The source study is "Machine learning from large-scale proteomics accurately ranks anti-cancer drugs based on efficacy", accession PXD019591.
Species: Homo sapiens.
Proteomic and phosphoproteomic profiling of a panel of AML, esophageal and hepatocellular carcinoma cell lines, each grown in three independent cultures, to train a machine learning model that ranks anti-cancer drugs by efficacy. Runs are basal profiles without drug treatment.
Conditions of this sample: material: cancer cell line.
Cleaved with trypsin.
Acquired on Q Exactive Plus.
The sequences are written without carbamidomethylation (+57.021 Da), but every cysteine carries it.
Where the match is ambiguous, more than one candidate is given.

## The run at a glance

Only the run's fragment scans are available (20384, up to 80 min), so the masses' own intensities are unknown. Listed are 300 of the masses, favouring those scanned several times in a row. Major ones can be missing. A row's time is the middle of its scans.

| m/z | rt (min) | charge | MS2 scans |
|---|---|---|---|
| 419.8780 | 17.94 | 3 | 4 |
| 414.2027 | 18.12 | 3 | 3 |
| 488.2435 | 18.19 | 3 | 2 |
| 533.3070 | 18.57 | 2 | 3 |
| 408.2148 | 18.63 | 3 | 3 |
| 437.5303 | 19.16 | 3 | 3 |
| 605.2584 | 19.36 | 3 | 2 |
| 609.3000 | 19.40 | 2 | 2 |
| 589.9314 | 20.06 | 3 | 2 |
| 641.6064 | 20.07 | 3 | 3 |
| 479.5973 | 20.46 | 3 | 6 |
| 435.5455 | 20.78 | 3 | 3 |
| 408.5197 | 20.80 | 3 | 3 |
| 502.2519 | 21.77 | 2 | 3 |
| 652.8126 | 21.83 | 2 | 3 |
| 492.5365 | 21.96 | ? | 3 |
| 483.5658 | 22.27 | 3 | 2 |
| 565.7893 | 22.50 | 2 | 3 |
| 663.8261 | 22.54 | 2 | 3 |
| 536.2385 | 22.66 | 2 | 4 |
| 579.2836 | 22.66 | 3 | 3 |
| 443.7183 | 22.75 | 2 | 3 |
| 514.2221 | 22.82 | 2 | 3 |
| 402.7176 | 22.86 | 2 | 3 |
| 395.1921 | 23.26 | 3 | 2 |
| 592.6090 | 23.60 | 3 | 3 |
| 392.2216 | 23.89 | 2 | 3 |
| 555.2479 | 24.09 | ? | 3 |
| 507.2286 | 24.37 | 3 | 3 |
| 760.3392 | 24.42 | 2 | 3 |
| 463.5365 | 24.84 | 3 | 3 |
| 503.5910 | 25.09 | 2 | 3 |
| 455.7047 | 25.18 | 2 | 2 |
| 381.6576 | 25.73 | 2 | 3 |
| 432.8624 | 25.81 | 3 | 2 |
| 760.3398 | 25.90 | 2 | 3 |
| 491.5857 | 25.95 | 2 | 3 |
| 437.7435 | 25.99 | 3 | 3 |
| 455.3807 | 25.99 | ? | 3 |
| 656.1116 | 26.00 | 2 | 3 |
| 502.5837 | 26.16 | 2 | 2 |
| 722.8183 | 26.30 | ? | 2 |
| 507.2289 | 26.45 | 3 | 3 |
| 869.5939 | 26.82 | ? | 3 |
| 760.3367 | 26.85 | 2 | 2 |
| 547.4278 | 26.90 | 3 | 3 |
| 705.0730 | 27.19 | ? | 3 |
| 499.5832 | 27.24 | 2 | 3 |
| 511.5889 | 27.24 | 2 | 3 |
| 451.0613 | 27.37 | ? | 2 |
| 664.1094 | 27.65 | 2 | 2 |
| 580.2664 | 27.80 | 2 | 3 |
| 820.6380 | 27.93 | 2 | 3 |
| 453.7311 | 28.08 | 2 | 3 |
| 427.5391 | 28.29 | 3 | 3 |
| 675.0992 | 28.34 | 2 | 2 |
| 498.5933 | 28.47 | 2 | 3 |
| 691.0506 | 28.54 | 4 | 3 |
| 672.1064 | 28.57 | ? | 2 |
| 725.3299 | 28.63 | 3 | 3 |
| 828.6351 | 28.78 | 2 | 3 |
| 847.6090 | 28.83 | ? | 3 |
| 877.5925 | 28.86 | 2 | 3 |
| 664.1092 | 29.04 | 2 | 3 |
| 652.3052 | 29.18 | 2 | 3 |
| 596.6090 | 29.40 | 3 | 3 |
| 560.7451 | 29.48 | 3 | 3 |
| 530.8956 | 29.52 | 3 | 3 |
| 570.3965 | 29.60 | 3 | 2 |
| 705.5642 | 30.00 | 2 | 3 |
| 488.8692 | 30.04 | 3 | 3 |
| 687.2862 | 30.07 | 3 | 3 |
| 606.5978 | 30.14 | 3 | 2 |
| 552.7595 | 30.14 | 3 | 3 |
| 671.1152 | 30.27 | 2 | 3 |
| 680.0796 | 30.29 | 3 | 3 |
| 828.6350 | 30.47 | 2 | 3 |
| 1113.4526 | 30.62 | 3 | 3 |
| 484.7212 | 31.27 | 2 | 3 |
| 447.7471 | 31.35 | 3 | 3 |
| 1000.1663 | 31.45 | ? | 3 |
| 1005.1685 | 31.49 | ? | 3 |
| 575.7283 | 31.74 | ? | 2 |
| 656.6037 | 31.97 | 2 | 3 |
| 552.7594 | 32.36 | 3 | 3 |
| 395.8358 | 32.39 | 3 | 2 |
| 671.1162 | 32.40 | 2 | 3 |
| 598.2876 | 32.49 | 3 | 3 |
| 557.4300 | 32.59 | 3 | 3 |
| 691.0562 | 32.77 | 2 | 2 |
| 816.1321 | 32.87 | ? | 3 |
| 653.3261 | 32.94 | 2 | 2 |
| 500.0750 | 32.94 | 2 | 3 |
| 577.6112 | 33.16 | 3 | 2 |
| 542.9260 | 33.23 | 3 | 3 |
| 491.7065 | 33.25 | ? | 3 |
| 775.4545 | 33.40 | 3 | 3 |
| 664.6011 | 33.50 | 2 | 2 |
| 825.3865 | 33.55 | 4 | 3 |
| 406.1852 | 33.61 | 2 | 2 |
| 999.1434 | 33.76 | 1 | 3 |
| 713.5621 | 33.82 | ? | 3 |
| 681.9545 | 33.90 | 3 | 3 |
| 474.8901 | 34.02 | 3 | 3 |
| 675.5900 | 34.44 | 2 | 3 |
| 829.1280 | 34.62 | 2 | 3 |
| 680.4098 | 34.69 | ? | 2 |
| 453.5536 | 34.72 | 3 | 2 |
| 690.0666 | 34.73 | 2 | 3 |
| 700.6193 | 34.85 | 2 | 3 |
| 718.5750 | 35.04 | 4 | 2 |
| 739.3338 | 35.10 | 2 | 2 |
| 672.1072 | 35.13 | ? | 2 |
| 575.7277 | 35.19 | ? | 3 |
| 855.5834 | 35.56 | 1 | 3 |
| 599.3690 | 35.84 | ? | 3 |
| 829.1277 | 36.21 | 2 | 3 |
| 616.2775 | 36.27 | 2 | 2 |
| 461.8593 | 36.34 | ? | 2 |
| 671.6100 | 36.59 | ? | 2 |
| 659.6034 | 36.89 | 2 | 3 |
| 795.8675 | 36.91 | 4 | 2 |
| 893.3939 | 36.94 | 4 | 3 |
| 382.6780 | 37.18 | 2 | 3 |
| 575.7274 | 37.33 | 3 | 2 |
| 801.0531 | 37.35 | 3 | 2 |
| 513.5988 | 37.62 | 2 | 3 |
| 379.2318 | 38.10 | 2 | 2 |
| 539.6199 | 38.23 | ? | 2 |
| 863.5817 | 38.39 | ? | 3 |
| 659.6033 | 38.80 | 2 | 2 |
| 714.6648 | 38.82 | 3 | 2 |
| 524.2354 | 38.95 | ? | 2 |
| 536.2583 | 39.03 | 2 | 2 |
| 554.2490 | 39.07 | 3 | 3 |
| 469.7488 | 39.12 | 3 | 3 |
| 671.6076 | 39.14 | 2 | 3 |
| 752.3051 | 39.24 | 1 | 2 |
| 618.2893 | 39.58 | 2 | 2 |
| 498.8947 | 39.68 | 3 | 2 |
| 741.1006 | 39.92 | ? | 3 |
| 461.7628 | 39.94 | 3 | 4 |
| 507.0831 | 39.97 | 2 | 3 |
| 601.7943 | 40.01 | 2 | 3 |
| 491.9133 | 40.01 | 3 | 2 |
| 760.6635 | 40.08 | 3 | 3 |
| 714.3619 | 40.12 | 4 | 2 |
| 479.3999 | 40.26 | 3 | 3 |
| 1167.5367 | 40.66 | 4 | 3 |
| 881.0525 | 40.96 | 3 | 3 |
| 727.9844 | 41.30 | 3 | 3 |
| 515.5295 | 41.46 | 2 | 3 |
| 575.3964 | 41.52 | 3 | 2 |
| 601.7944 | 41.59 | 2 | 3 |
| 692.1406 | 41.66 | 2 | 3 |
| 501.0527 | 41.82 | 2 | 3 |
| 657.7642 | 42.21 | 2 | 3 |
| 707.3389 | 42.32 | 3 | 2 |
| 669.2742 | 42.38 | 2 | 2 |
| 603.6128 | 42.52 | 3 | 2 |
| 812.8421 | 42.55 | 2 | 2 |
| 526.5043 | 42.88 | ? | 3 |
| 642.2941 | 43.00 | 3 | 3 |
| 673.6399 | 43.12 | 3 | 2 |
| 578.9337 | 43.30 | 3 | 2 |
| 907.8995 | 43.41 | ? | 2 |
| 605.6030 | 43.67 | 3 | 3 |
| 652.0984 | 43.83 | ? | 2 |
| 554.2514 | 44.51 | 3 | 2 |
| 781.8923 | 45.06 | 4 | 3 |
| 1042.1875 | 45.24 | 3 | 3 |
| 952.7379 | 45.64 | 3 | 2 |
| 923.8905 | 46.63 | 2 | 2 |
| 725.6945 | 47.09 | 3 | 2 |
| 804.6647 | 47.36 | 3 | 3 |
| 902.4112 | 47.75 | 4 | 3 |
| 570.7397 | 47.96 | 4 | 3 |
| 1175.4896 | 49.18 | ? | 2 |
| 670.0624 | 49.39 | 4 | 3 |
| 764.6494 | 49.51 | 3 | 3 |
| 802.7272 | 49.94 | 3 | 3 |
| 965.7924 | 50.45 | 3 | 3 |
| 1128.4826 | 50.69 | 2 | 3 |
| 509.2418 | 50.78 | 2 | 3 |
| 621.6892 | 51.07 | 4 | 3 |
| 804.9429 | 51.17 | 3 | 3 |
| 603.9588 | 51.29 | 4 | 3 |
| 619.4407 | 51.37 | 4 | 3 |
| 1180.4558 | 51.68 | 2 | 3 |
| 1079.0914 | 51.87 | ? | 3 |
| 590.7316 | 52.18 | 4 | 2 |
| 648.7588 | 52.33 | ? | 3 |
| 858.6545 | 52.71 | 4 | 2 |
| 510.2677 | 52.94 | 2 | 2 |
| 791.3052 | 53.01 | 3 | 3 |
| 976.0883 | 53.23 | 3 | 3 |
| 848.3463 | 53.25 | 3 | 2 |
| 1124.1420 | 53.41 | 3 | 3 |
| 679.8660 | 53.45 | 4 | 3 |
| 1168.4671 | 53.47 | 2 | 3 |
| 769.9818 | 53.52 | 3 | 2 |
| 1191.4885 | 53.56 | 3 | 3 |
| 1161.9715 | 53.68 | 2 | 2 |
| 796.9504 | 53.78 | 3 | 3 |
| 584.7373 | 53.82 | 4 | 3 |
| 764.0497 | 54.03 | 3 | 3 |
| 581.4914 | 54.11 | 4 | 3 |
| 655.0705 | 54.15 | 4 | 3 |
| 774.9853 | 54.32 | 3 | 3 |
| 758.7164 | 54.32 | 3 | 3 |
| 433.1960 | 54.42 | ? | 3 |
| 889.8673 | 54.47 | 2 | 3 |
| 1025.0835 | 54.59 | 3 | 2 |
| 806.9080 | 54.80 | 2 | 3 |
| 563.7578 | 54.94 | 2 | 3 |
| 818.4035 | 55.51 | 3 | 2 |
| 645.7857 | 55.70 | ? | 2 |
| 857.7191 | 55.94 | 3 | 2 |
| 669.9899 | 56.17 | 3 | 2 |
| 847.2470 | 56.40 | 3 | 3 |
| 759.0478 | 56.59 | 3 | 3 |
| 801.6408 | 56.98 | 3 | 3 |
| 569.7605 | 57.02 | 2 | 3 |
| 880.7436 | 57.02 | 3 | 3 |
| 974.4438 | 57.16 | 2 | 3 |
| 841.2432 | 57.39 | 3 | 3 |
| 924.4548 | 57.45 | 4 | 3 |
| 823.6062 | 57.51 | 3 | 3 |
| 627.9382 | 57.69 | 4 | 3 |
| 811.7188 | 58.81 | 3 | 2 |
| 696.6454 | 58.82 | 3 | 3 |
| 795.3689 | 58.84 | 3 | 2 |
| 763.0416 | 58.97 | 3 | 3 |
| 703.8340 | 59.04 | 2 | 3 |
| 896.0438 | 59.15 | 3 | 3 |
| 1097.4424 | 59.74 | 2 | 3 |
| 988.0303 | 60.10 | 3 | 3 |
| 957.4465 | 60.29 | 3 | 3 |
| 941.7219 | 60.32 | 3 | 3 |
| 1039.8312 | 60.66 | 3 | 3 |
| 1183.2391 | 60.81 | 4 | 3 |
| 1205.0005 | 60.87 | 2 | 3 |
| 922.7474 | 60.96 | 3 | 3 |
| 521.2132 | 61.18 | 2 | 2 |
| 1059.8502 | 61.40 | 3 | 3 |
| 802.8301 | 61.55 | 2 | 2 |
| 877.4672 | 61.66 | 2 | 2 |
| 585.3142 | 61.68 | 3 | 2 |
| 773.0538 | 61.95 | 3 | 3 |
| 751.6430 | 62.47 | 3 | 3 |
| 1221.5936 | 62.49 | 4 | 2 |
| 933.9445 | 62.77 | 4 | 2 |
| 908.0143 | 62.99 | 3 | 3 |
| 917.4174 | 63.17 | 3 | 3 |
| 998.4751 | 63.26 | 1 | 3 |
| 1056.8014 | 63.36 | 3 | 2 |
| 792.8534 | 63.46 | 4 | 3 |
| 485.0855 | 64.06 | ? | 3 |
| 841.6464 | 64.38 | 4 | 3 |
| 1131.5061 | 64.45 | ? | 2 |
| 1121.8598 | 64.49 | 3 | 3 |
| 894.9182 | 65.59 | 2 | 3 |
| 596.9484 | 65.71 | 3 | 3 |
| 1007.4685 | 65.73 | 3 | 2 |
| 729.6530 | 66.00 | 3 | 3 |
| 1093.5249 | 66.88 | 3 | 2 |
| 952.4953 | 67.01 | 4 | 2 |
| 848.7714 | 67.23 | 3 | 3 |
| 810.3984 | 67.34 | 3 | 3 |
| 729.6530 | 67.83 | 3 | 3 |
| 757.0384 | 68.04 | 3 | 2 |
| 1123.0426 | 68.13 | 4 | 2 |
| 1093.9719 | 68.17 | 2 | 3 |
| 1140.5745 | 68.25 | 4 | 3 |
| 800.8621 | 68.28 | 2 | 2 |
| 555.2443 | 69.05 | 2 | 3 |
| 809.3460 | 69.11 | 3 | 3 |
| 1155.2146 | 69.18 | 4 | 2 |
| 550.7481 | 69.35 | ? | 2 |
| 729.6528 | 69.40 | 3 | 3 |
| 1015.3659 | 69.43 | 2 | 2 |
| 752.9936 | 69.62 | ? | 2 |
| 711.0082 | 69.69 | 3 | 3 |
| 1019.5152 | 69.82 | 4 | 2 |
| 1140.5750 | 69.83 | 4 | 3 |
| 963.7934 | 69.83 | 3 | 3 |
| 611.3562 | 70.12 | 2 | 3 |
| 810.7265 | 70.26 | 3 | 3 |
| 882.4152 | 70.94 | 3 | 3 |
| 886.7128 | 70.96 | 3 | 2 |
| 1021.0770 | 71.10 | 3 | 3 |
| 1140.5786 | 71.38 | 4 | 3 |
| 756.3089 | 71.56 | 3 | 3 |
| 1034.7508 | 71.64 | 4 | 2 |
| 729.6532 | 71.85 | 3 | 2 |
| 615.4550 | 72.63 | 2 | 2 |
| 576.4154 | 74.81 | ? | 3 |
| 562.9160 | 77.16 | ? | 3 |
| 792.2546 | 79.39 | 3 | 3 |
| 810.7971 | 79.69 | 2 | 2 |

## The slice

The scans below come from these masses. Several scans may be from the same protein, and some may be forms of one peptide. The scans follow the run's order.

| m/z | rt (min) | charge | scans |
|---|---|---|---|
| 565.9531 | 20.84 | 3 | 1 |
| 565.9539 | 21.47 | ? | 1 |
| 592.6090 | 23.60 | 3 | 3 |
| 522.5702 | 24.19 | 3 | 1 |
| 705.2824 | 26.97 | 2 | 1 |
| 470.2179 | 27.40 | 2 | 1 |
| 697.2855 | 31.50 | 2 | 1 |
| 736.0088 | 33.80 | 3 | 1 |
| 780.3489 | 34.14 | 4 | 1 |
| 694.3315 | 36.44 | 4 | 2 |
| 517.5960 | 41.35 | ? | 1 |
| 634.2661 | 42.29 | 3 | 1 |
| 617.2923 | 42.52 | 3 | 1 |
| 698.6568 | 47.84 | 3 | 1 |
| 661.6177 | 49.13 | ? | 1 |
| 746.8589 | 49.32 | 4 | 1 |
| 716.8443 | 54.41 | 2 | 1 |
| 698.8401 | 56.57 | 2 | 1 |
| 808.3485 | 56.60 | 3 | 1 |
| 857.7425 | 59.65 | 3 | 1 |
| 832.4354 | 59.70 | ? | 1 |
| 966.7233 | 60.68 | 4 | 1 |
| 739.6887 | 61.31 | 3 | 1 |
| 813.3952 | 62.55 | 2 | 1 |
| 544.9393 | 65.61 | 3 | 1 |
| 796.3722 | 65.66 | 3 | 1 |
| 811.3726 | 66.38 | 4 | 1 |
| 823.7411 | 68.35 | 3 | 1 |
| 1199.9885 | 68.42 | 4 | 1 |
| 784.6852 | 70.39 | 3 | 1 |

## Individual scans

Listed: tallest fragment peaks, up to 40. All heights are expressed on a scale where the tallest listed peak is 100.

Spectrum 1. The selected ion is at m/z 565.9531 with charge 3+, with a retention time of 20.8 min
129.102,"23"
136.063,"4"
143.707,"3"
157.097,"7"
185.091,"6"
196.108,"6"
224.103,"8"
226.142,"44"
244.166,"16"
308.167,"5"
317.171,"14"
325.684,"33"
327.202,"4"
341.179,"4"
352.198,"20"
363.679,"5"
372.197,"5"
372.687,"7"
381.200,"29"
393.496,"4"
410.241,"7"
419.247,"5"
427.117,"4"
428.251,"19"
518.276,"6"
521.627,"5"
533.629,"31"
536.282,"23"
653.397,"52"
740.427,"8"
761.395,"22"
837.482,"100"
Best hit: GS[+79.9663]PKPSPQPSPKPSPK (80%) / GSPKPS[+79.9663]PQPSPKPSPK (20%)
Positional isomers that this scan does not fully resolve.
From: Leiomodin-1 (LMOD1, P29536)
Explained peaks for the leading candidate:
244.166 y2
428.251 y4
653.397 y6
327.202 y6^2
740.427 y7
837.482 y8
419.247 y8^2
129.102 y1-H2O
157.097 y3-H2O^2
410.241 y4-H2O
224.103 b3-H3PO4
352.198 b4-H3PO4
536.282 b6-H3PO4
317.171 b7-H3PO4^2
761.395 b8-H3PO4
381.200 b8-H3PO4^2
185.091 internal-PS

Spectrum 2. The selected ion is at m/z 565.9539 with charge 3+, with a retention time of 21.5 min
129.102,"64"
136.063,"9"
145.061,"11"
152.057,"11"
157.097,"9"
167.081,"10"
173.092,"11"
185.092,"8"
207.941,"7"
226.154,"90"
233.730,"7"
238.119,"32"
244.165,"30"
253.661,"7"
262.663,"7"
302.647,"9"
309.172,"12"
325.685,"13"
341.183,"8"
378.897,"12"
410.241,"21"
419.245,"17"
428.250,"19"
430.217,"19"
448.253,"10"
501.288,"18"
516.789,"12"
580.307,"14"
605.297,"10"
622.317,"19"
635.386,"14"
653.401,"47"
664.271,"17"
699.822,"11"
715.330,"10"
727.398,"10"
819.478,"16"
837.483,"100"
Best hit: GSPKPS[+79.9663]PQPSPKPSPK (75%) / GS[+79.9663]PKPSPQPSPKPSPK (15%)
Positional isomers that this scan does not fully resolve.
From: Leiomodin-1 (LMOD1, P29536)
Explained peaks for the leading candidate:
244.165 y2
428.250 y4
653.401 y6
837.483 y8
419.245 y8^2
145.061 b2
129.102 y1-H2O
226.154 y2-H2O
157.097 y3-H2O^2
410.241 y4-H2O
635.386 y6-H2O
819.478 y8-H2O

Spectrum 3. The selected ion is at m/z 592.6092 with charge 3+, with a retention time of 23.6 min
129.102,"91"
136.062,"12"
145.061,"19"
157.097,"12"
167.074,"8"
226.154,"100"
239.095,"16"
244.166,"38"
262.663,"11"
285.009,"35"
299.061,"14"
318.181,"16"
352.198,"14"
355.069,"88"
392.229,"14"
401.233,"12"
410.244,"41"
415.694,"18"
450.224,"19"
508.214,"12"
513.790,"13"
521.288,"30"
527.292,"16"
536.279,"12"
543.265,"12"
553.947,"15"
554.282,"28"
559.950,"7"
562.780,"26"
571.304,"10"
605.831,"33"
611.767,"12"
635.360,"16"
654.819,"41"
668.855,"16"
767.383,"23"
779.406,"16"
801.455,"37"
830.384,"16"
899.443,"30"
Best hit: GSPKPSPQPS[+79.9663]PKPS[+79.9663]PK (90%)
From: Leiomodin-1 (LMOD1, P29536)
Explained peaks:
244.166 y2
508.214 y4
611.767 y10^2
145.061 b2
779.406 b8
129.102 y1-H2O
226.154 y2-H2O
157.097 y3-H3PO4^2
410.244 y4-H3PO4
899.443 y8-H3PO4
450.224 y8-H3PO4^2
562.780 y10-H3PO4^2
654.819 y12-H3PO4^2
352.198 b4-H2O
536.279 b6-H2O
559.950 parent-H3PO4^3

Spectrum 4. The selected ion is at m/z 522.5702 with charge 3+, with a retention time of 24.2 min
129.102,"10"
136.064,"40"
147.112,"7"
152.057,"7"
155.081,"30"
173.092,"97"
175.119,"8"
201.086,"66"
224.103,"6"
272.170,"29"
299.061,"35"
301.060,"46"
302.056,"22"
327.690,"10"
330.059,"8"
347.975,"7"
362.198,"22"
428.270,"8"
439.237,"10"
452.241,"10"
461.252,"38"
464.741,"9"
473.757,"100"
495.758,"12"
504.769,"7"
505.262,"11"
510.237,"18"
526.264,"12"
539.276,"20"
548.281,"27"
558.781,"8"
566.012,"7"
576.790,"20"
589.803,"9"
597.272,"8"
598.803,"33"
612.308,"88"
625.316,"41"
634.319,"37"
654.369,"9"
Best hit: AEATSSPTS[+79.9663]PERPR (98%)
From: Multiple myeloma tumor-associated protein 2 (MMTAG2, Q9BU76)
Explained peaks:
175.119 y1
272.170 y2
428.270 y3
654.369 y5
327.690 y5^2
510.237 y8^2
597.272 y10^2
201.086 b2
362.198 y6-H3PO4^2
461.252 y8-H3PO4^2
504.769 y9-H3PO4^2
548.281 y10-H3PO4^2
598.803 y11-H3PO4^2
634.319 y12-H3PO4^2
173.092 a2

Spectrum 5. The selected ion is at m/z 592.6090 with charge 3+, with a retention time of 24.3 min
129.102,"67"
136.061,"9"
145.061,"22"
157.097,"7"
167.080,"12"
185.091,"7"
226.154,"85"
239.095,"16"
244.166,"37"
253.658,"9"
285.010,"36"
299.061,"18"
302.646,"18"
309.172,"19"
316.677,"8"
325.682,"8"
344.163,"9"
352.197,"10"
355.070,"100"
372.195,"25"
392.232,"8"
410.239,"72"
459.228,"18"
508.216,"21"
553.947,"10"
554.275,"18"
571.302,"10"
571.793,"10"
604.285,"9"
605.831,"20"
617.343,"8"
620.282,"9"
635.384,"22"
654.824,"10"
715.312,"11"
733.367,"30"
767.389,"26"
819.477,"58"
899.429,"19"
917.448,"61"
Same precursor as scan 3. A modification may sit on another residue here, which would move the fragments between the two sites. Recurring here: that scan's b2, y2 and y4.
Best hit: GSPKPS[+79.9663]PQPSPKPS[+79.9663]PK (98%)
From: Leiomodin-1 (LMOD1, P29536)
Explained peaks:
244.166 y2
508.216 y4
733.367 y6
917.448 y8
459.228 y8^2
145.061 b2
129.102 y1-H2O
226.154 y2-H2O
157.097 y3-H3PO4^2
410.239 y4-H3PO4
635.384 y6-H3PO4
819.477 y8-H3PO4
654.824 y12-H3PO4^2
767.389 y14-H3PO4^2
352.197 b4-H2O
167.080 internal-SP-H2O
185.091 internal-SP

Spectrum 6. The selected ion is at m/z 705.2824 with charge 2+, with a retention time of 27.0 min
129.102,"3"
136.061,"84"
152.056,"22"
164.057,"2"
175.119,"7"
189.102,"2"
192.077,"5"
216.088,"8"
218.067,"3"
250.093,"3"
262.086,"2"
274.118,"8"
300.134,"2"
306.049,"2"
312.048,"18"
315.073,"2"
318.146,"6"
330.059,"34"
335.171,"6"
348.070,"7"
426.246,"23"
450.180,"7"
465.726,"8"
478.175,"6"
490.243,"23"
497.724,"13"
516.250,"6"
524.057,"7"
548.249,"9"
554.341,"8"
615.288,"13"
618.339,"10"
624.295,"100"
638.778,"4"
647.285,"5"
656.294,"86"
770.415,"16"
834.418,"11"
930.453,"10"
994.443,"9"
Best hit: S[+79.9663]FTCSEKPM[+15.9949]AR (99%)
From: Rho guanine nucleotide exchange factor 17 (ARHGEF17, Q96PE2)
Explained peaks:
175.119 y1
490.243 y4
618.339 y5
834.418 y7
994.443 y8
497.724 y8^2
548.249 y9^2
315.073 b2
426.246 y4-CH4SO
554.341 y5-CH4SO
770.415 y7-CH4SO
465.726 y8-CH4SO^2
516.250 y9-CH4SO^2
318.146 b3-H3PO4
478.175 b4-H3PO4
656.294 parent-H3PO4^2

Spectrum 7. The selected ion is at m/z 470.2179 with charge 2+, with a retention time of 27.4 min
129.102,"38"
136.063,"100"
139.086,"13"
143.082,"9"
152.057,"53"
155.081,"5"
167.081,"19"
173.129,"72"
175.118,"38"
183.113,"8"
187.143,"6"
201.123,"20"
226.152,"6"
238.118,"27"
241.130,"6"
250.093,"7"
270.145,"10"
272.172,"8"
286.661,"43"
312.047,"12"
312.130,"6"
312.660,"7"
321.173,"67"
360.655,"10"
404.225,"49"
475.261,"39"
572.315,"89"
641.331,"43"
Best hit: SLS[+79.9663]PATQR (99%)
From: Leiomodin-1 (LMOD1, P29536)
Explained peaks:
175.118 y1
404.225 y3
475.261 y4
572.315 y5
286.661 y5^2
201.123 b2
641.331 y6-H3PO4
321.173 y6-H3PO4^2
183.113 b2-H2O
270.145 b3-H3PO4
173.129 a2

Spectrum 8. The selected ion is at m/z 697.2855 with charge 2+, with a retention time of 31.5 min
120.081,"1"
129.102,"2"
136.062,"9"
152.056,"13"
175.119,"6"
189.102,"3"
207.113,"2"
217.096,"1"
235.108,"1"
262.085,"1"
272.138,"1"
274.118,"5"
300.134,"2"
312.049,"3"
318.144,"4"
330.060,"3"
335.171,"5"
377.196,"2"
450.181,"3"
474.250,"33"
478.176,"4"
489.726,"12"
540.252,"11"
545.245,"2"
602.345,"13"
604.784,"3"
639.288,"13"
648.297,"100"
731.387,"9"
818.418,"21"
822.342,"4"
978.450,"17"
Compared with scan 6, this peptide measures about 15.99 Da lighter. Recurring here: that scan's y1. Moved by the same mass, divided by the ion's charge: scan 6's y4 to 474.250, y5 to 602.345, y7 to 818.418, y8 to 978.450, y8^2 to 489.726.
Best hit: S[+79.9663]FTCSEKPMAR (75%) / SFT[+79.9663]CSEKPMAR (25%)
Positional isomers that this scan does not fully resolve.
From: Rho guanine nucleotide exchange factor 17 (ARHGEF17, Q96PE2)
Explained peaks for the leading candidate:
175.119 y1
377.196 y3
474.250 y4
602.345 y5
731.387 y6
818.418 y7
978.450 y8
489.726 y8^2
540.252 y9^2
604.784 y10-H2O^2
217.096 b2-H3PO4
318.144 b3-H3PO4
478.176 b4-H3PO4
822.342 b7-H3PO4
648.297 parent-H3PO4^2
262.085 internal-TC
120.081 imm. F

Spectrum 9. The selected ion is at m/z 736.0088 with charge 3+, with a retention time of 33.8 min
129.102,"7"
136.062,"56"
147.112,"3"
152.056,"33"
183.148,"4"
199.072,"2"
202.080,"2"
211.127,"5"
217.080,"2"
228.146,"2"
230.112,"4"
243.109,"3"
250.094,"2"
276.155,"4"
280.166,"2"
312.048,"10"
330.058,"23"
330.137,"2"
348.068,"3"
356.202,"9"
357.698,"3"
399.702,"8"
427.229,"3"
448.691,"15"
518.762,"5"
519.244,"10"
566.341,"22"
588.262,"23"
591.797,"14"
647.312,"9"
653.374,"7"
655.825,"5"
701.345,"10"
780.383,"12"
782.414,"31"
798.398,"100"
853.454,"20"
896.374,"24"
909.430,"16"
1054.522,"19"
Best hit: ARQPLSEASNQQPLS[+79.9663]GGEEK (99%)
From: Anillin (ANLN, Q9NQW6)
Explained peaks:
147.112 y1
276.155 y2
519.244 y5
896.374 y8
448.691 y8^2
228.146 b2
356.202 b3
566.341 b5
653.374 b6
782.414 b7
853.454 b8
427.229 b8^2
1054.522 b10
591.797 b11^2
655.825 b12^2
129.102 y1-H2O
588.262 y6-H3PO4
701.345 y7-H3PO4
798.398 y8-H3PO4
399.702 y8-H3PO4^2
518.762 b10-H2O^2
647.312 b12-NH3^2
199.072 internal-SE-H2O
202.080 internal-SN
217.080 internal-SE
243.109 internal-NQ

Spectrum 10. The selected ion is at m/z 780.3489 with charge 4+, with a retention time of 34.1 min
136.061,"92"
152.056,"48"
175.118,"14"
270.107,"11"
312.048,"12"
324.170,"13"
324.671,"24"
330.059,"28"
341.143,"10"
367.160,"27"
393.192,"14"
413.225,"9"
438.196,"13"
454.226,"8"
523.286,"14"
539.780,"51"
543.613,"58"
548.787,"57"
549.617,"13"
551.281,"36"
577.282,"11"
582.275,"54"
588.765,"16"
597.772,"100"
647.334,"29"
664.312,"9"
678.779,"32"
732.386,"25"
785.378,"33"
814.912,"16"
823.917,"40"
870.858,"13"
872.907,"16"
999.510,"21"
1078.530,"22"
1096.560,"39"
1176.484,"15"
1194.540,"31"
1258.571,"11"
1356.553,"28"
Best hit: NSQKHS[+79.9663]PTSEPTPPGDALPPVSS[+79.9663]PHTHR (40%) / NS[+79.9663]QKHSPTSEPTPPGDALPPVSS[+79.9663]PHTHR (10%) / NSQKHS[+79.9663]PTSEPTPPGDALPPVS[+79.9663]SPHTHR (10%) / NSQKHSPTS[+79.9663]EPTPPGDALPPVSS[+79.9663]PHTHR (10%) / something else (30%)
Positional isomers that this scan does not fully resolve.
From: Epidermal growth factor receptor kinase substrate 8-like protein 2 (EPS8L2, Q9H6S3), if the peptide is right
Explained peaks for the leading candidate:
175.118 y1
413.225 y3
647.334 y5
324.170 y5^2
1194.540 y10
597.772 y10^2
872.907 y16^2
582.275 y16^3
870.858 b16^2
999.510 y9-H3PO4
1096.560 y10-H3PO4
548.787 y10-H3PO4^2
588.765 y10-H2O^2
823.917 y16-H3PO4^2
577.282 b5-H2O
664.312 b6-H3PO4
1356.553 b12-H2O
678.779 b12-H2O^2
270.107 internal-PGD
341.143 internal-PGDA
367.160 internal-PPGD
438.196 internal-PPGDA
454.226 internal-PGDAL
551.281 internal-PPGDAL

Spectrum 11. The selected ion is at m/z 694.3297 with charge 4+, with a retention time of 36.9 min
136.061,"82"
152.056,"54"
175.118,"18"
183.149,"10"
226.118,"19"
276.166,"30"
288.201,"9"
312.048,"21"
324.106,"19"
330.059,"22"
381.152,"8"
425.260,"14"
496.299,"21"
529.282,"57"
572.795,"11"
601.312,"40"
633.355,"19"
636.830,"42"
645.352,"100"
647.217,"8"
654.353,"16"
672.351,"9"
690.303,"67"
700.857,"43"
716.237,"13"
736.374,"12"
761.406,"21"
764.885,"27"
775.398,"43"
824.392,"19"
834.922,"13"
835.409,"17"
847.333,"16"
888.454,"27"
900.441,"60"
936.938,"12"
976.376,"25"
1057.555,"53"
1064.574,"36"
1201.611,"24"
Best hit: SHSS[+79.9663]PASLQLGTGAGAAGSPAQQHAHLR (50%) / S[+79.9663]HSSPASLQLGTGAGAAGSPAQQHAHLR (30%) / SHS[+79.9663]SPASLQLGTGAGAAGSPAQQHAHLR (10%)
Positional isomers that this scan does not fully resolve.
From: WW domain-containing transcription regulator protein 1 (WWTR1, Q9GZV5)
Explained peaks for the leading candidate:
175.118 y1
288.201 y2
425.260 y3
496.299 y4
633.355 y5
761.406 y6
1057.555 y9
529.282 y9^2
572.795 y10^2
1201.611 y11
601.312 y11^2
636.830 y12^2
672.351 y13^2
700.857 y14^2
736.374 y15^2
764.885 y16^2
647.217 b6
847.333 b8
834.922 y18-H2O^2
835.409 y18-NH3^2
381.152 b4-H3PO4
716.237 b7-H2O

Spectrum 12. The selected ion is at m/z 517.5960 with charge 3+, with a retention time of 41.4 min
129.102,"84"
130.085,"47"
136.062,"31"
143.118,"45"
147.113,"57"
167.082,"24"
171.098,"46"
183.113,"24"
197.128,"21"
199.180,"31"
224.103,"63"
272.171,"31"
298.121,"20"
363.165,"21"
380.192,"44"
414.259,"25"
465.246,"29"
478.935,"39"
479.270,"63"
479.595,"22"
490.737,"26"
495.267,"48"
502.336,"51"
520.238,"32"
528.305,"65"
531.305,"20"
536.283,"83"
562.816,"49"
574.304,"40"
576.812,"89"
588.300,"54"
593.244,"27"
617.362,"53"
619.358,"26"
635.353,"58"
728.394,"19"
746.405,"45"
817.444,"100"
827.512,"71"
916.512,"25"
Best hit: QSLS[+79.9663]PMSQRPVLK (98%)
From: Protein diaphanous homolog 3 (DIAPH3, Q9NSV4)
Explained peaks:
147.113 y1
827.512 y7
414.259 y7^2
528.305 y9^2
129.102 y1-H2O
130.085 y1-NH3
562.816 y10-H3PO4^2
619.358 y11-H3PO4^2
Further peaks fit a co-eluting peptide: S[+79.9663]PGVAAAVAEDGGLKK, 3+, precursor 517.26. Ions: y5 502.336, y6 617.362, y7 746.405, y8 817.444, y9 916.512

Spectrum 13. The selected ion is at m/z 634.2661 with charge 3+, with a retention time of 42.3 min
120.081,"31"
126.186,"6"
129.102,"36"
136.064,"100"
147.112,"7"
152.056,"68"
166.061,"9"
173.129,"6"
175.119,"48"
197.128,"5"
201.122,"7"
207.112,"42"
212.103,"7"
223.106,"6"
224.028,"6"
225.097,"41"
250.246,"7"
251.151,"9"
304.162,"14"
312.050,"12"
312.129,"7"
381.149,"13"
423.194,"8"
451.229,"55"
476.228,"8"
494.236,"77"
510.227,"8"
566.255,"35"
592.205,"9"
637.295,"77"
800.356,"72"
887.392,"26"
Best hit: SHSS[+79.9663]LPPNNSYADFER (90%) / SHS[+79.9663]SLPPNNSYADFER (10%)
Positional isomers that this scan does not fully resolve.
From: Death-associated protein kinase 3 (DAPK3, O43293)
Explained peaks for the leading candidate:
175.119 y1
304.162 y2
451.229 y3
566.255 y4
637.295 y5
800.356 y6
887.392 y7
225.097 b2
312.129 b3
592.205 b5
381.149 b4-H3PO4
494.236 b5-H3PO4
212.103 internal-PN
510.227 internal-PPNNS
120.081 imm. F

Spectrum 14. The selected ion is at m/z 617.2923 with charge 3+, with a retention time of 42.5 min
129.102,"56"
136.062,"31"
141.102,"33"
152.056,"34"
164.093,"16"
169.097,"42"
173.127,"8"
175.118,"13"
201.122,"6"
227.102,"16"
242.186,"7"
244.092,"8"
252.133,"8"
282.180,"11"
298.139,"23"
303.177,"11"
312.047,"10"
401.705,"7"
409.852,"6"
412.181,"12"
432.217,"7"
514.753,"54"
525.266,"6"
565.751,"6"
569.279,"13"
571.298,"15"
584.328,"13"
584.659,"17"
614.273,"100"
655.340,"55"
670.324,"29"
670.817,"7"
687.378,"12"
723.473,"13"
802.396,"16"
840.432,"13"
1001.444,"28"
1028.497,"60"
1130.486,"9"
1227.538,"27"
Best hit: no peptide assigned

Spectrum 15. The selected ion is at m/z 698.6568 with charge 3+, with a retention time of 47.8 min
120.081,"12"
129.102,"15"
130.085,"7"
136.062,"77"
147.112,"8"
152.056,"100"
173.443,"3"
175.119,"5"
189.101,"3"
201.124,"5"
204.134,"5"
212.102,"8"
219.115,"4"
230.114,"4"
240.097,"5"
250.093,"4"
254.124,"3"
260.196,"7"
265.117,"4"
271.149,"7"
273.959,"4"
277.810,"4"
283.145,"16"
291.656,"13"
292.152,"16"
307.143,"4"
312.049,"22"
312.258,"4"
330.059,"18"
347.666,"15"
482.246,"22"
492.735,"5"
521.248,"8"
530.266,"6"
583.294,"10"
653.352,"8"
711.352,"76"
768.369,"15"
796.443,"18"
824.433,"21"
Best hit: RNPNTQLSTS[+79.9663]FDETYIK (60%) / RNPNTQLS[+79.9663]TSFDETYIK (20%) / RNPNTQLST[+79.9663]SFDETYIK (15%)
Positional isomers that this scan does not fully resolve.
From: Neuronal tyrosine-phosphorylated phosphoinositide-3-kinase adapter 2 (NYAP2, Q9P242)
Explained peaks for the leading candidate:
147.112 y1
260.196 y2
653.352 y5
768.369 y6
271.149 b2
482.246 b4
583.294 b5
292.152 b5^2
711.352 b6
824.433 b7
129.102 y1-H2O
130.085 y1-NH3
492.735 y8-H3PO4^2
254.124 b2-NH3
283.145 b5-H2O^2
347.666 b6-NH3^2
796.443 a7
201.124 internal-LS
212.102 internal-NP
230.114 internal-TQ
265.117 internal-TY
120.081 imm. F

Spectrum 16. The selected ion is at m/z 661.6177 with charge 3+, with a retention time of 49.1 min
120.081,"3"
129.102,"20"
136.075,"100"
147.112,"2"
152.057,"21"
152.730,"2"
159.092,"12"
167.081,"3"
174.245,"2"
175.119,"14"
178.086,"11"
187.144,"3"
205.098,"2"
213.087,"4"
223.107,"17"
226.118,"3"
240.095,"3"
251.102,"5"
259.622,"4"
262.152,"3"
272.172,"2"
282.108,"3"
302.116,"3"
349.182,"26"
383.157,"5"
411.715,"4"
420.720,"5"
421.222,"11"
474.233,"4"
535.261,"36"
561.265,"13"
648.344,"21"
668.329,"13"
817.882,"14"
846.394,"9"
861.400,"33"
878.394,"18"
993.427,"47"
Best hit: YSS[+79.9663]TETLKDDDLWSSR (60%) / YSST[+79.9663]ETLKDDDLWSSR (35%)
Positional isomers that this scan does not fully resolve.
From: Rho guanine nucleotide exchange factor 17 (ARHGEF17, Q96PE2)
Explained peaks for the leading candidate:
175.119 y1
262.152 y2
349.182 y3
535.261 y4
648.344 y5
878.394 y7
993.427 y8
561.265 y9^2
668.329 y11^2
251.102 b2
259.622 y4-NH3^2
817.882 y14-H3PO4^2
861.400 y15-H3PO4^2
223.107 a2
474.233 internal-LWSS
136.075 imm. Y
159.092 imm. W

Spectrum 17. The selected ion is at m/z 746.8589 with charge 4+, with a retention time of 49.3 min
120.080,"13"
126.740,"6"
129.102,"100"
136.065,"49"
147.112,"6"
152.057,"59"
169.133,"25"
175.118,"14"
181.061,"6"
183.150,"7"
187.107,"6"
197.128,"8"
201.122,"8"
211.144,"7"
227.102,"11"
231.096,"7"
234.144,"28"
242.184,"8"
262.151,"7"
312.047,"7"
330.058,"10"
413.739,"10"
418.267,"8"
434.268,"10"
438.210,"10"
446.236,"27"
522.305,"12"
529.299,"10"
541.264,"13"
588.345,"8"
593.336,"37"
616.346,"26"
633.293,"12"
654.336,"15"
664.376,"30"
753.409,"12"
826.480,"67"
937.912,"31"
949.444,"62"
Best hit: not identified

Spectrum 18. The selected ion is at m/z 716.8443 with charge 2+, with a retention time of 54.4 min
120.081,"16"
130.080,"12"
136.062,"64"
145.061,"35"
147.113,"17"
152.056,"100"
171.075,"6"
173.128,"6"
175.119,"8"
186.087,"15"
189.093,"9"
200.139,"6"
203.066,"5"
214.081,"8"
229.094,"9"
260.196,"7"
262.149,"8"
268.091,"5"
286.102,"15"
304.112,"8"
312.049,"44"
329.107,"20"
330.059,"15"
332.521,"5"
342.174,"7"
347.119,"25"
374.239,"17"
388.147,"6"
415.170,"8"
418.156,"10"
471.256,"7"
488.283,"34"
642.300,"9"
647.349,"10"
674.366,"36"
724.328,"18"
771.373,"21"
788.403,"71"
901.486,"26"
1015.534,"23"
Best hit: [+43.0058]-TSDANINWNNLK (90%)
From: Serotransferrin (TF, Q29443, Bos taurus), a common contaminant
Explained peaks:
147.113 y1
260.196 y2
374.239 y3
488.283 y4
674.366 y5
788.403 y6
901.486 y7
1015.534 y8
145.061 b1
347.119 b3
418.156 b4
471.256 y4-NH3
771.373 y6-NH3
214.081 b2-H2O
329.107 b3-H2O
186.087 internal-AN
203.066 internal-SD
229.094 internal-NN
342.174 internal-NIN
388.147 internal-SDAN
415.170 internal-NWN

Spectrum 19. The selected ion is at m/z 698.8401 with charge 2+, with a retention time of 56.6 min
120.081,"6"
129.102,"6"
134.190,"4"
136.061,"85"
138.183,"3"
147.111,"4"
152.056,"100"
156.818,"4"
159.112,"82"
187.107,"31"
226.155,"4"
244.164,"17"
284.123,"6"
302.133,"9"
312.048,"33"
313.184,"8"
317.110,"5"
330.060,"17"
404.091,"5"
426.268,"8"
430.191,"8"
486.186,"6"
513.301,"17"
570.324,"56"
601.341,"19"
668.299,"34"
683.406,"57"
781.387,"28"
Best hit: SVDSNLLGSLS[+79.9663]PK (98%)
From: Rho guanine nucleotide exchange factor 17 (ARHGEF17, Q96PE2)
Explained peaks:
147.111 y1
244.164 y2
668.299 y6
781.387 y7
187.107 b2
302.133 b3
129.102 y1-H2O
226.155 y2-H2O
313.184 y3-H3PO4
426.268 y4-H3PO4
513.301 y5-H3PO4
570.324 y6-H3PO4
683.406 y7-H3PO4
284.123 b3-H2O
486.186 b5-NH3
159.112 a2
317.110 internal-DSN
430.191 internal-DSNL

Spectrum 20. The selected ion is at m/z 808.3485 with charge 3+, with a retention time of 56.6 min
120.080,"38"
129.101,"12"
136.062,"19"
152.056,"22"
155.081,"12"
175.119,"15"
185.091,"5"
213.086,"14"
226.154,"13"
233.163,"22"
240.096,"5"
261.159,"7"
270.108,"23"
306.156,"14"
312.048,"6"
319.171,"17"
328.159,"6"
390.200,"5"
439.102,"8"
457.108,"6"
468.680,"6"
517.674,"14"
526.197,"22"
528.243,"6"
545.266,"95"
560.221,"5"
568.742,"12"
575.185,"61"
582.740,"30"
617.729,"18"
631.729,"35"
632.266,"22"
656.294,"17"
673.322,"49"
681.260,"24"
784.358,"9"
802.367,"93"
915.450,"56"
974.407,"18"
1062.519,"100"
Best hit: DPGMS[+79.9663]QSHNDLVFLEQPEGSR (50%) / DPGMSQS[+79.9663]HNDLVFLEQPEGSR (45%)
Positional isomers that this scan does not fully resolve.
From: C2 domain-containing protein 2 (C2CD2, Q9Y426)
Explained peaks for the leading candidate:
175.119 y1
319.171 y3
545.266 y5
673.322 y6
802.367 y7
915.450 y8
1062.519 y9
213.086 b2
270.108 b3
517.674 b9^2
575.185 b10^2
631.729 b11^2
681.260 b12^2
528.243 y5-NH3
656.294 y6-NH3
328.159 y6-H2O^2
784.358 y7-H2O
468.680 b9-H3PO4^2
526.197 b10-H3PO4^2
582.740 b11-H3PO4^2
185.091 a2
155.081 internal-PG
233.163 internal-FL-CO
261.159 internal-FL
390.200 internal-FLE
120.080 imm. F

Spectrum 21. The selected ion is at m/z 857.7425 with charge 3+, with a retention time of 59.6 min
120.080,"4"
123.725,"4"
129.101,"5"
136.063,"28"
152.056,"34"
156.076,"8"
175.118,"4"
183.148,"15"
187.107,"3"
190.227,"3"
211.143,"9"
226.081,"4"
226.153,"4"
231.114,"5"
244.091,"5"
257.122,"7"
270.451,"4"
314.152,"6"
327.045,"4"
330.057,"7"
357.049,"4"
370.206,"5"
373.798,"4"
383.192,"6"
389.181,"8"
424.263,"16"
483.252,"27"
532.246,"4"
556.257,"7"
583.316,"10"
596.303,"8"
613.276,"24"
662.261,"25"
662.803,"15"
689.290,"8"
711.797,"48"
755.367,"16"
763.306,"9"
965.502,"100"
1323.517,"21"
Best hit: RGPLTSGS[+79.9663]DEENVALPLGDNVLTH (35%) / RGPLTS[+79.9663]GSDEENVALPLGDNVLTH (30%) / RGPLT[+79.9663]SGSDEENVALPLGDNVLTH (20%)
Positional isomers that this scan does not fully resolve.
From: Cytoplasmic dynein 1 light intermediate chain 2 (DYNC1LI2, O43237)
Explained peaks for the leading candidate:
156.076 y1
257.122 y2
370.206 y3
583.316 y5
755.367 y7
965.502 y9
483.252 y9^2
424.263 b4
1323.517 b12
662.261 b12^2
711.797 b13^2
556.257 b11-H3PO4^2
613.276 b12-H3PO4^2
662.803 b13-H3PO4^2
183.148 internal-PL-CO
211.143 internal-PL
226.081 internal-EN-H2O
244.091 internal-EN
383.192 internal-PLGD
596.303 internal-PLGDNV

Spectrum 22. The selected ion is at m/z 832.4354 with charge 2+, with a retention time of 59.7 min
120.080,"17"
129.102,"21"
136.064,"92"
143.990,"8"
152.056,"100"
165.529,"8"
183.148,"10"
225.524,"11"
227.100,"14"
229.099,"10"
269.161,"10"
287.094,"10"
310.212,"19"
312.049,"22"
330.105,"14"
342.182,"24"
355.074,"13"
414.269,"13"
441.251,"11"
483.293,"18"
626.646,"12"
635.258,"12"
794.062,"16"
Best hit: MPIVGLGTWKS[+79.9663]PLGK (90%)
From: Aldo-keto reductase family 1 member B10 (AKR1B10, O60218)
Explained peaks:
414.269 y4
229.099 b2
342.182 b3
441.251 b4
129.102 y1-H2O
483.293 y5-H3PO4

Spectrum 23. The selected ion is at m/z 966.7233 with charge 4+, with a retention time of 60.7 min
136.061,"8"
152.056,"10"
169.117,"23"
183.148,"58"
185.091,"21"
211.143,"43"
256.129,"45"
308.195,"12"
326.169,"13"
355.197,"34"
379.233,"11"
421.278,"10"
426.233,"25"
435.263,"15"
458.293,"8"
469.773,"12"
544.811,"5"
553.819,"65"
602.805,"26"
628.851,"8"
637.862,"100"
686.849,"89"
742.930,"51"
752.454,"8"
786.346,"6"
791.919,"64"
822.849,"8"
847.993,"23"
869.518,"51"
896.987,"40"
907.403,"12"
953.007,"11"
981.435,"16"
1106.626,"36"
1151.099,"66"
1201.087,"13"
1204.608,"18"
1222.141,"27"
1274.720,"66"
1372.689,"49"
Best hit: GSNPLDGRDS[+79.9663]PSAGGPVGQLEPIPIPAPAS[+79.9663]PGTRPTLK (50%) / GS[+79.9663]NPLDGRDSPSAGGPVGQLEPIPIPAPAS[+79.9663]PGTRPTLK (10%) / something else (40%)
Positional isomers that this scan does not fully resolve.
From: Rho guanine nucleotide exchange factor 17 (ARHGEF17, Q96PE2), if the peptide is right
Explained peaks for the leading candidate:
458.293 y4
869.518 y8
435.263 y8^2
1204.608 y11
602.805 y11^2
1372.689 y13
686.849 y13^2
791.919 y15^2
896.987 y17^2
822.849 b17^2
469.773 y9-H3PO4^2
1106.626 y11-H3PO4
553.819 y11-H3PO4^2
1274.720 y13-H3PO4
637.862 y13-H3PO4^2
742.930 y15-H3PO4^2
847.993 y17-H3PO4^2
981.435 b10-H3PO4
183.148 internal-PL-CO
185.091 internal-PS
211.143 internal-PL
256.129 internal-PSA
308.195 internal-PIP
326.169 internal-PLD
379.233 internal-PIPA
421.278 internal-PIPI

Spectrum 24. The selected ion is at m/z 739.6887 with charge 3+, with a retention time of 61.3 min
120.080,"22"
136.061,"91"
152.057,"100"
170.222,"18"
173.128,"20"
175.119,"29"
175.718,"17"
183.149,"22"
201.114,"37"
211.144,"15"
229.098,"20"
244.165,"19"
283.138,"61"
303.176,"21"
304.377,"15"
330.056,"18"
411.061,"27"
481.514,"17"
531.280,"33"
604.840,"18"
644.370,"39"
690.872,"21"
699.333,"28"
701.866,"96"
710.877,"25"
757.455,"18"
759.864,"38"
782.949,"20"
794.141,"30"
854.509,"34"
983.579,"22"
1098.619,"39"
Best hit: EVEPMLPPSSS[+79.9663]EPILVEQR (35%) / EVEPMLPPS[+79.9663]SSEPILVEQR (25%) / EVEPMLPPSS[+79.9663]SEPILVEQR (25%)
Positional isomers that this scan does not fully resolve.
From: Rho guanine nucleotide exchange factor 17 (ARHGEF17, Q96PE2)
Explained peaks for the leading candidate:
175.119 y1
303.176 y2
531.280 y4
644.370 y5
757.455 y6
854.509 y7
759.864 y13^2
699.333 b6
710.877 y13-H3PO4^2

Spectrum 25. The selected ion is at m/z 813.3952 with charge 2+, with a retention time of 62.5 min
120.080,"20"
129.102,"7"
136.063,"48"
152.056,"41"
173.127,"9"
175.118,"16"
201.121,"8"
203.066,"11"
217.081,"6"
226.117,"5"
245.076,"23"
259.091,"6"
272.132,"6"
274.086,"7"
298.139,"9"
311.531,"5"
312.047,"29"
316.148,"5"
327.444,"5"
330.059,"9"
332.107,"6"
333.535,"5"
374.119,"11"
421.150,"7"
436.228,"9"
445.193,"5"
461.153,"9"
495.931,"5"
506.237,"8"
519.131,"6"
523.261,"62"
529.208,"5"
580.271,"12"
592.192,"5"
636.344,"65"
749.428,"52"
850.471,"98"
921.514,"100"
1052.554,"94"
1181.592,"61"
Best hit: LSDEEMATILSFNR (99%)
From: Aldo-keto reductase family 1 member B10 (AKR1B10, O60218) (or a close relative)
Explained peaks:
175.118 y1
436.228 y3
523.261 y4
636.344 y5
749.428 y6
850.471 y7
921.514 y8
1052.554 y9
1181.592 y10
201.121 b2
316.148 b3
445.193 b4
272.132 y2-NH3
506.237 y4-NH3
298.139 b3-H2O
173.127 a2
203.066 internal-SD
217.081 internal-DE-CO
245.076 internal-DE
259.091 internal-EE
332.107 internal-SDE
374.119 internal-DEE
461.153 internal-SDEE
120.080 imm. F

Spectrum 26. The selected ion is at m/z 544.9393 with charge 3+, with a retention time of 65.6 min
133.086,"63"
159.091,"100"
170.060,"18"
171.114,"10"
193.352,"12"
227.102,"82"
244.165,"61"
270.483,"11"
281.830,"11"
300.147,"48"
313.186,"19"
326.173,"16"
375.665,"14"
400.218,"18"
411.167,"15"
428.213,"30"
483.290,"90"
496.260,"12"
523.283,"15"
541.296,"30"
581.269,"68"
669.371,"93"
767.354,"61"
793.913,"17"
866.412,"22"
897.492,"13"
Best hit: IGELGAPEVWGLS[+79.9663]PK (99%)
From: NF-kappa-B-activating protein (NKAP, Q8N5F7)
Explained peaks:
244.165 y2
411.167 y3
581.269 y5
767.354 y6
866.412 y7
171.114 b2
541.296 b6
313.186 y3-H3PO4
483.290 y5-H3PO4
669.371 y6-H3PO4
375.665 y6-NH3^2
897.492 y8-H3PO4
523.283 b6-H2O
227.102 internal-PE
326.173 internal-PEV
159.091 imm. W

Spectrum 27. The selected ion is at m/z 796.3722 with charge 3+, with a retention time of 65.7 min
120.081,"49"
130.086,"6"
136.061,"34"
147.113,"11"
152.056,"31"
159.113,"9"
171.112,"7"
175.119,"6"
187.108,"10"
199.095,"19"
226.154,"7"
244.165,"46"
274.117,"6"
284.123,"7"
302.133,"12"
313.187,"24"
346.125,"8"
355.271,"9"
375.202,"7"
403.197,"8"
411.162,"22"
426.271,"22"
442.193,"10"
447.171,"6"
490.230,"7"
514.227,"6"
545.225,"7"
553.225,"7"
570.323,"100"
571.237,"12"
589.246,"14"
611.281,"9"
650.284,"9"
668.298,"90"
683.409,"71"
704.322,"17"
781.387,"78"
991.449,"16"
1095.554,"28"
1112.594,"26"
Relative to scan 19, the neutral mass is about 990.43 Da heavier. The peaks in common include that scan's y1, y2, y6 and y7.
Best hit: AATSEEPTGFSVDSNLLGSLS[+79.9663]PK (99%)
From: Rho guanine nucleotide exchange factor 17 (ARHGEF17, Q96PE2)
Explained peaks:
147.113 y1
244.165 y2
411.162 y3
611.281 y5
668.298 y6
781.387 y7
1095.554 y10
589.246 b6
991.449 b10
130.086 y1-NH3
226.154 y2-H2O
313.187 y3-H3PO4
426.271 y4-H3PO4
570.323 y6-H3PO4
650.284 y6-H2O
683.409 y7-H3PO4
1112.594 y11-H3PO4
442.193 b5-H2O
571.237 b6-H2O
159.113 internal-SV-CO
171.112 internal-LG
187.108 internal-SV
284.123 internal-SVD-H2O
302.133 internal-SVD
346.125 internal-SEE
403.197 internal-PTGF
447.171 internal-TSEE
490.230 internal-PTGFS
120.081 imm. F

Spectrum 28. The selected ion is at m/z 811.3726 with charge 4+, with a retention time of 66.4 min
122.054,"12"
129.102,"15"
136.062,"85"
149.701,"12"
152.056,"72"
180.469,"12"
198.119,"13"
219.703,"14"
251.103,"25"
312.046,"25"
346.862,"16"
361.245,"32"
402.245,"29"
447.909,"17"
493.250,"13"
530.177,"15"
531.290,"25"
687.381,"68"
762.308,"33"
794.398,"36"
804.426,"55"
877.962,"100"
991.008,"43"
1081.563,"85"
Best hit: RGS[+79.9663]MNNELLS[+79.9663]PEFGPVRDPLADGVEGLGR (60%) / something else (40%)
From: Membrane-associated phosphatidylinositol transfer protein 1 (PITPNM1, O00562), if the peptide is right
Explained peaks:
402.245 y4
531.290 y5
687.381 y7
804.426 y16^2
877.962 y17^2
991.008 y19^2

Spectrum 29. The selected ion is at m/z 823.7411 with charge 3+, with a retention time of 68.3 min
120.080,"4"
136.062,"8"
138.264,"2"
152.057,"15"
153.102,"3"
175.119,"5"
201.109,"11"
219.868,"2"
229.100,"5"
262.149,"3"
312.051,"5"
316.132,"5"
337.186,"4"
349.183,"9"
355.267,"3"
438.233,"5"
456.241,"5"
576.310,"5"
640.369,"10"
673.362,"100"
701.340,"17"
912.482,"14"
Best hit: LSVSSLLAAGAPMSSSAS[+79.9663]VPNLSSR (60%) / LSVSSLLAAGAPMSSS[+79.9663]ASVPNLSSR (10%) / LSVSSLLAAGAPMSS[+79.9663]SASVPNLSSR (10%) / LSVSSLLAAGAPMS[+79.9663]SSASVPNLSSR (5%)
Positional isomers that this scan does not fully resolve.
From: E3 ubiquitin-protein ligase HECTD1 (HECTD1, Q9ULT8)
Explained peaks for the leading candidate:
175.119 y1
262.149 y2
349.183 y3
576.310 y5
673.362 y6
337.186 y6^2
912.482 y9-H3PO4
701.340 y14-H3PO4^2
456.241 b5-H2O
229.100 internal-PM
316.132 internal-PMS

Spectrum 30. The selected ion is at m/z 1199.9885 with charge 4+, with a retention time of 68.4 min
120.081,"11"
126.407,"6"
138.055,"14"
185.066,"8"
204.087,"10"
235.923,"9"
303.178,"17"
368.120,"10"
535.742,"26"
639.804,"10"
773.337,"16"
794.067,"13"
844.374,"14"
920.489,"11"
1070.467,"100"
Best hit: DDECES[+79.9663]DAENEQNHDPNVEEFLQQQDTAVIFPEAPEEDQR (40%) / DDECESDAENEQNHDPNVEEFLQQQDT[+79.9663]AVIFPEAPEEDQR (20%) / something else (40%)
Positional isomers that this scan does not fully resolve.
From: Zinc finger E-box-binding homeobox 1 (ZEB1, P37275), if the peptide is right
Explained peaks for the leading candidate:
303.178 y2
773.337 y6
844.374 y7
1070.467 y9
535.742 y9^2
120.081 imm. F

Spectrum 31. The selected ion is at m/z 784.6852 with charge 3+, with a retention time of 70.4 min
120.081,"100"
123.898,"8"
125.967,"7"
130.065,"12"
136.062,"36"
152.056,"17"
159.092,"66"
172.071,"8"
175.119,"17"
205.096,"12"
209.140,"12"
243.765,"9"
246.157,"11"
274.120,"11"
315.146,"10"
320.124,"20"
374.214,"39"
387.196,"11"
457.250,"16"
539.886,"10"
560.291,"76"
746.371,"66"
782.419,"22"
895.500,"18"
Best hit: FGDILHVINAS[+79.9663]DDEWWQAR (99%)
From: Disks large homolog 1 (DLG1, Q12959)
Explained peaks:
175.119 y1
246.157 y2
374.214 y3
560.291 y4
746.371 y5
205.096 b2
320.124 b3
782.419 b7
895.500 b8
315.146 internal-WQ
120.081 imm. F
159.092 imm. W

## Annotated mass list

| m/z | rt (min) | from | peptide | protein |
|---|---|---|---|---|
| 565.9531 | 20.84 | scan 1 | GS[+79.9663]PKPSPQPSPKPSPK (site uncertain) | LMOD1 |
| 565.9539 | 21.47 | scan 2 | GSPKPS[+79.9663]PQPSPKPSPK (site uncertain) | LMOD1 |
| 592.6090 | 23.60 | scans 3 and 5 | GSPKPS[+79.9663]PQPSPKPS[+79.9663]PK | LMOD1 |
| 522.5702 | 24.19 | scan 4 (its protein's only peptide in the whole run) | AEATSSPTS[+79.9663]PERPR | MMTAG2 (rests on one peptide) |
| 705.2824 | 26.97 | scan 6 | S[+79.9663]FTCSEKPM[+15.9949]AR | ARHGEF17 |
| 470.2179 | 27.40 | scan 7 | SLS[+79.9663]PATQR | LMOD1 |
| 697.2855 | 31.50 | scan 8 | S[+79.9663]FTCSEKPMAR (site uncertain) | ARHGEF17 |
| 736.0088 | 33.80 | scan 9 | ARQPLSEASNQQPLS[+79.9663]GGEEK | ANLN |
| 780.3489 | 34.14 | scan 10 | NSQKHS[+79.9663]PTSEPTPPGDALPPVSS[+79.9663]PHTHR (only a guess) | EPS8L2, if the peptide is right |
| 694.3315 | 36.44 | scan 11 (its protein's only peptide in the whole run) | SHSS[+79.9663]PASLQLGTGAGAAGSPAQQHAHLR (site uncertain) | WWTR1 (rests on one peptide) |
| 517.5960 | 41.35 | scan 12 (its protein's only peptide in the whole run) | QSLS[+79.9663]PMSQRPVLK | DIAPH3 (rests on one peptide) |
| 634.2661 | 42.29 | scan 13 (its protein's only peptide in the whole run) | SHSS[+79.9663]LPPNNSYADFER (site uncertain) | DAPK3 (rests on one peptide) |
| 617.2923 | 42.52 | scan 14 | unknown | - |
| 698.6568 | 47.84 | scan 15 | RNPNTQLSTS[+79.9663]FDETYIK (site uncertain) | NYAP2 |
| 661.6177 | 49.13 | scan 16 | YSS[+79.9663]TETLKDDDLWSSR (site uncertain) | ARHGEF17 |
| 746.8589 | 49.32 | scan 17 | unknown | - |
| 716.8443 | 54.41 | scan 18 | [+43.0058]-TSDANINWNNLK | TF of Bos taurus, a contaminant |
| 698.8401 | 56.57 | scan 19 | SVDSNLLGSLS[+79.9663]PK | ARHGEF17 |
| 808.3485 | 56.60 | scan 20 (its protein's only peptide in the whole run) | DPGMS[+79.9663]QSHNDLVFLEQPEGSR (site uncertain) | C2CD2 (rests on one peptide) |
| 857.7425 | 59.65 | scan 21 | RGPLTSGS[+79.9663]DEENVALPLGDNVLTH (site uncertain) | DYNC1LI2 |
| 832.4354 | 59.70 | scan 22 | MPIVGLGTWKS[+79.9663]PLGK | AKR1B10 |
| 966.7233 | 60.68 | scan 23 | GSNPLDGRDS[+79.9663]PSAGGPVGQLEPIPIPAPAS[+79.9663]PGTRPTLK (only a guess) | ARHGEF17, if the peptide is right |
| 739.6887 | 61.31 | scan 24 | EVEPMLPPSSS[+79.9663]EPILVEQR (site uncertain) | ARHGEF17 |
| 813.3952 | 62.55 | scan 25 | LSDEEMATILSFNR | AKR1B10 (or a close relative) |
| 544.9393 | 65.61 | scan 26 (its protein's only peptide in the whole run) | IGELGAPEVWGLS[+79.9663]PK | NKAP (rests on one peptide) |
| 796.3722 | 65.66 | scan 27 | AATSEEPTGFSVDSNLLGSLS[+79.9663]PK | ARHGEF17 |
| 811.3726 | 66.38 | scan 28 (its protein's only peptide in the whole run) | RGS[+79.9663]MNNELLS[+79.9663]PEFGPVRDPLADGVEGLGR (uncertain) | PITPNM1, if the peptide is right (rests on one peptide) |
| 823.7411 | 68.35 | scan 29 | LSVSSLLAAGAPMSSSAS[+79.9663]VPNLSSR (site uncertain) | HECTD1 |
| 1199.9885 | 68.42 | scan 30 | DDECES[+79.9663]DAENEQNHDPNVEEFLQQQDTAVIFPEAPEEDQR (only a guess) | ZEB1, if the peptide is right |
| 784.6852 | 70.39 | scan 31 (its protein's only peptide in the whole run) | FGDILHVINAS[+79.9663]DDEWWQAR | DLG1 (rests on one peptide) |

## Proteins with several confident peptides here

- Scans 1, 2, 3, 5 and 7: 2 peptides of Leiomodin-1 (LMOD1, P29536). These scans cover residues 507-522 and 553-560 of its 600 residues.
- Scans 6, 8, 16, 19, 24 and 27: 5 peptides of Rho guanine nucleotide exchange factor 17 (ARHGEF17, Q96PE2). These scans cover residues 393-408, 546-556, 744-766 and 852-870 of its 2063 residues. Scan 23 may belong here too.
- Scans 22 and 25: 2 peptides of Aldo-keto reductase family 1 member B10 (AKR1B10, O60218). These scans cover residues 13-27 and 281-294 of its 316 residues. 1 of the peptides could also come from a close relative.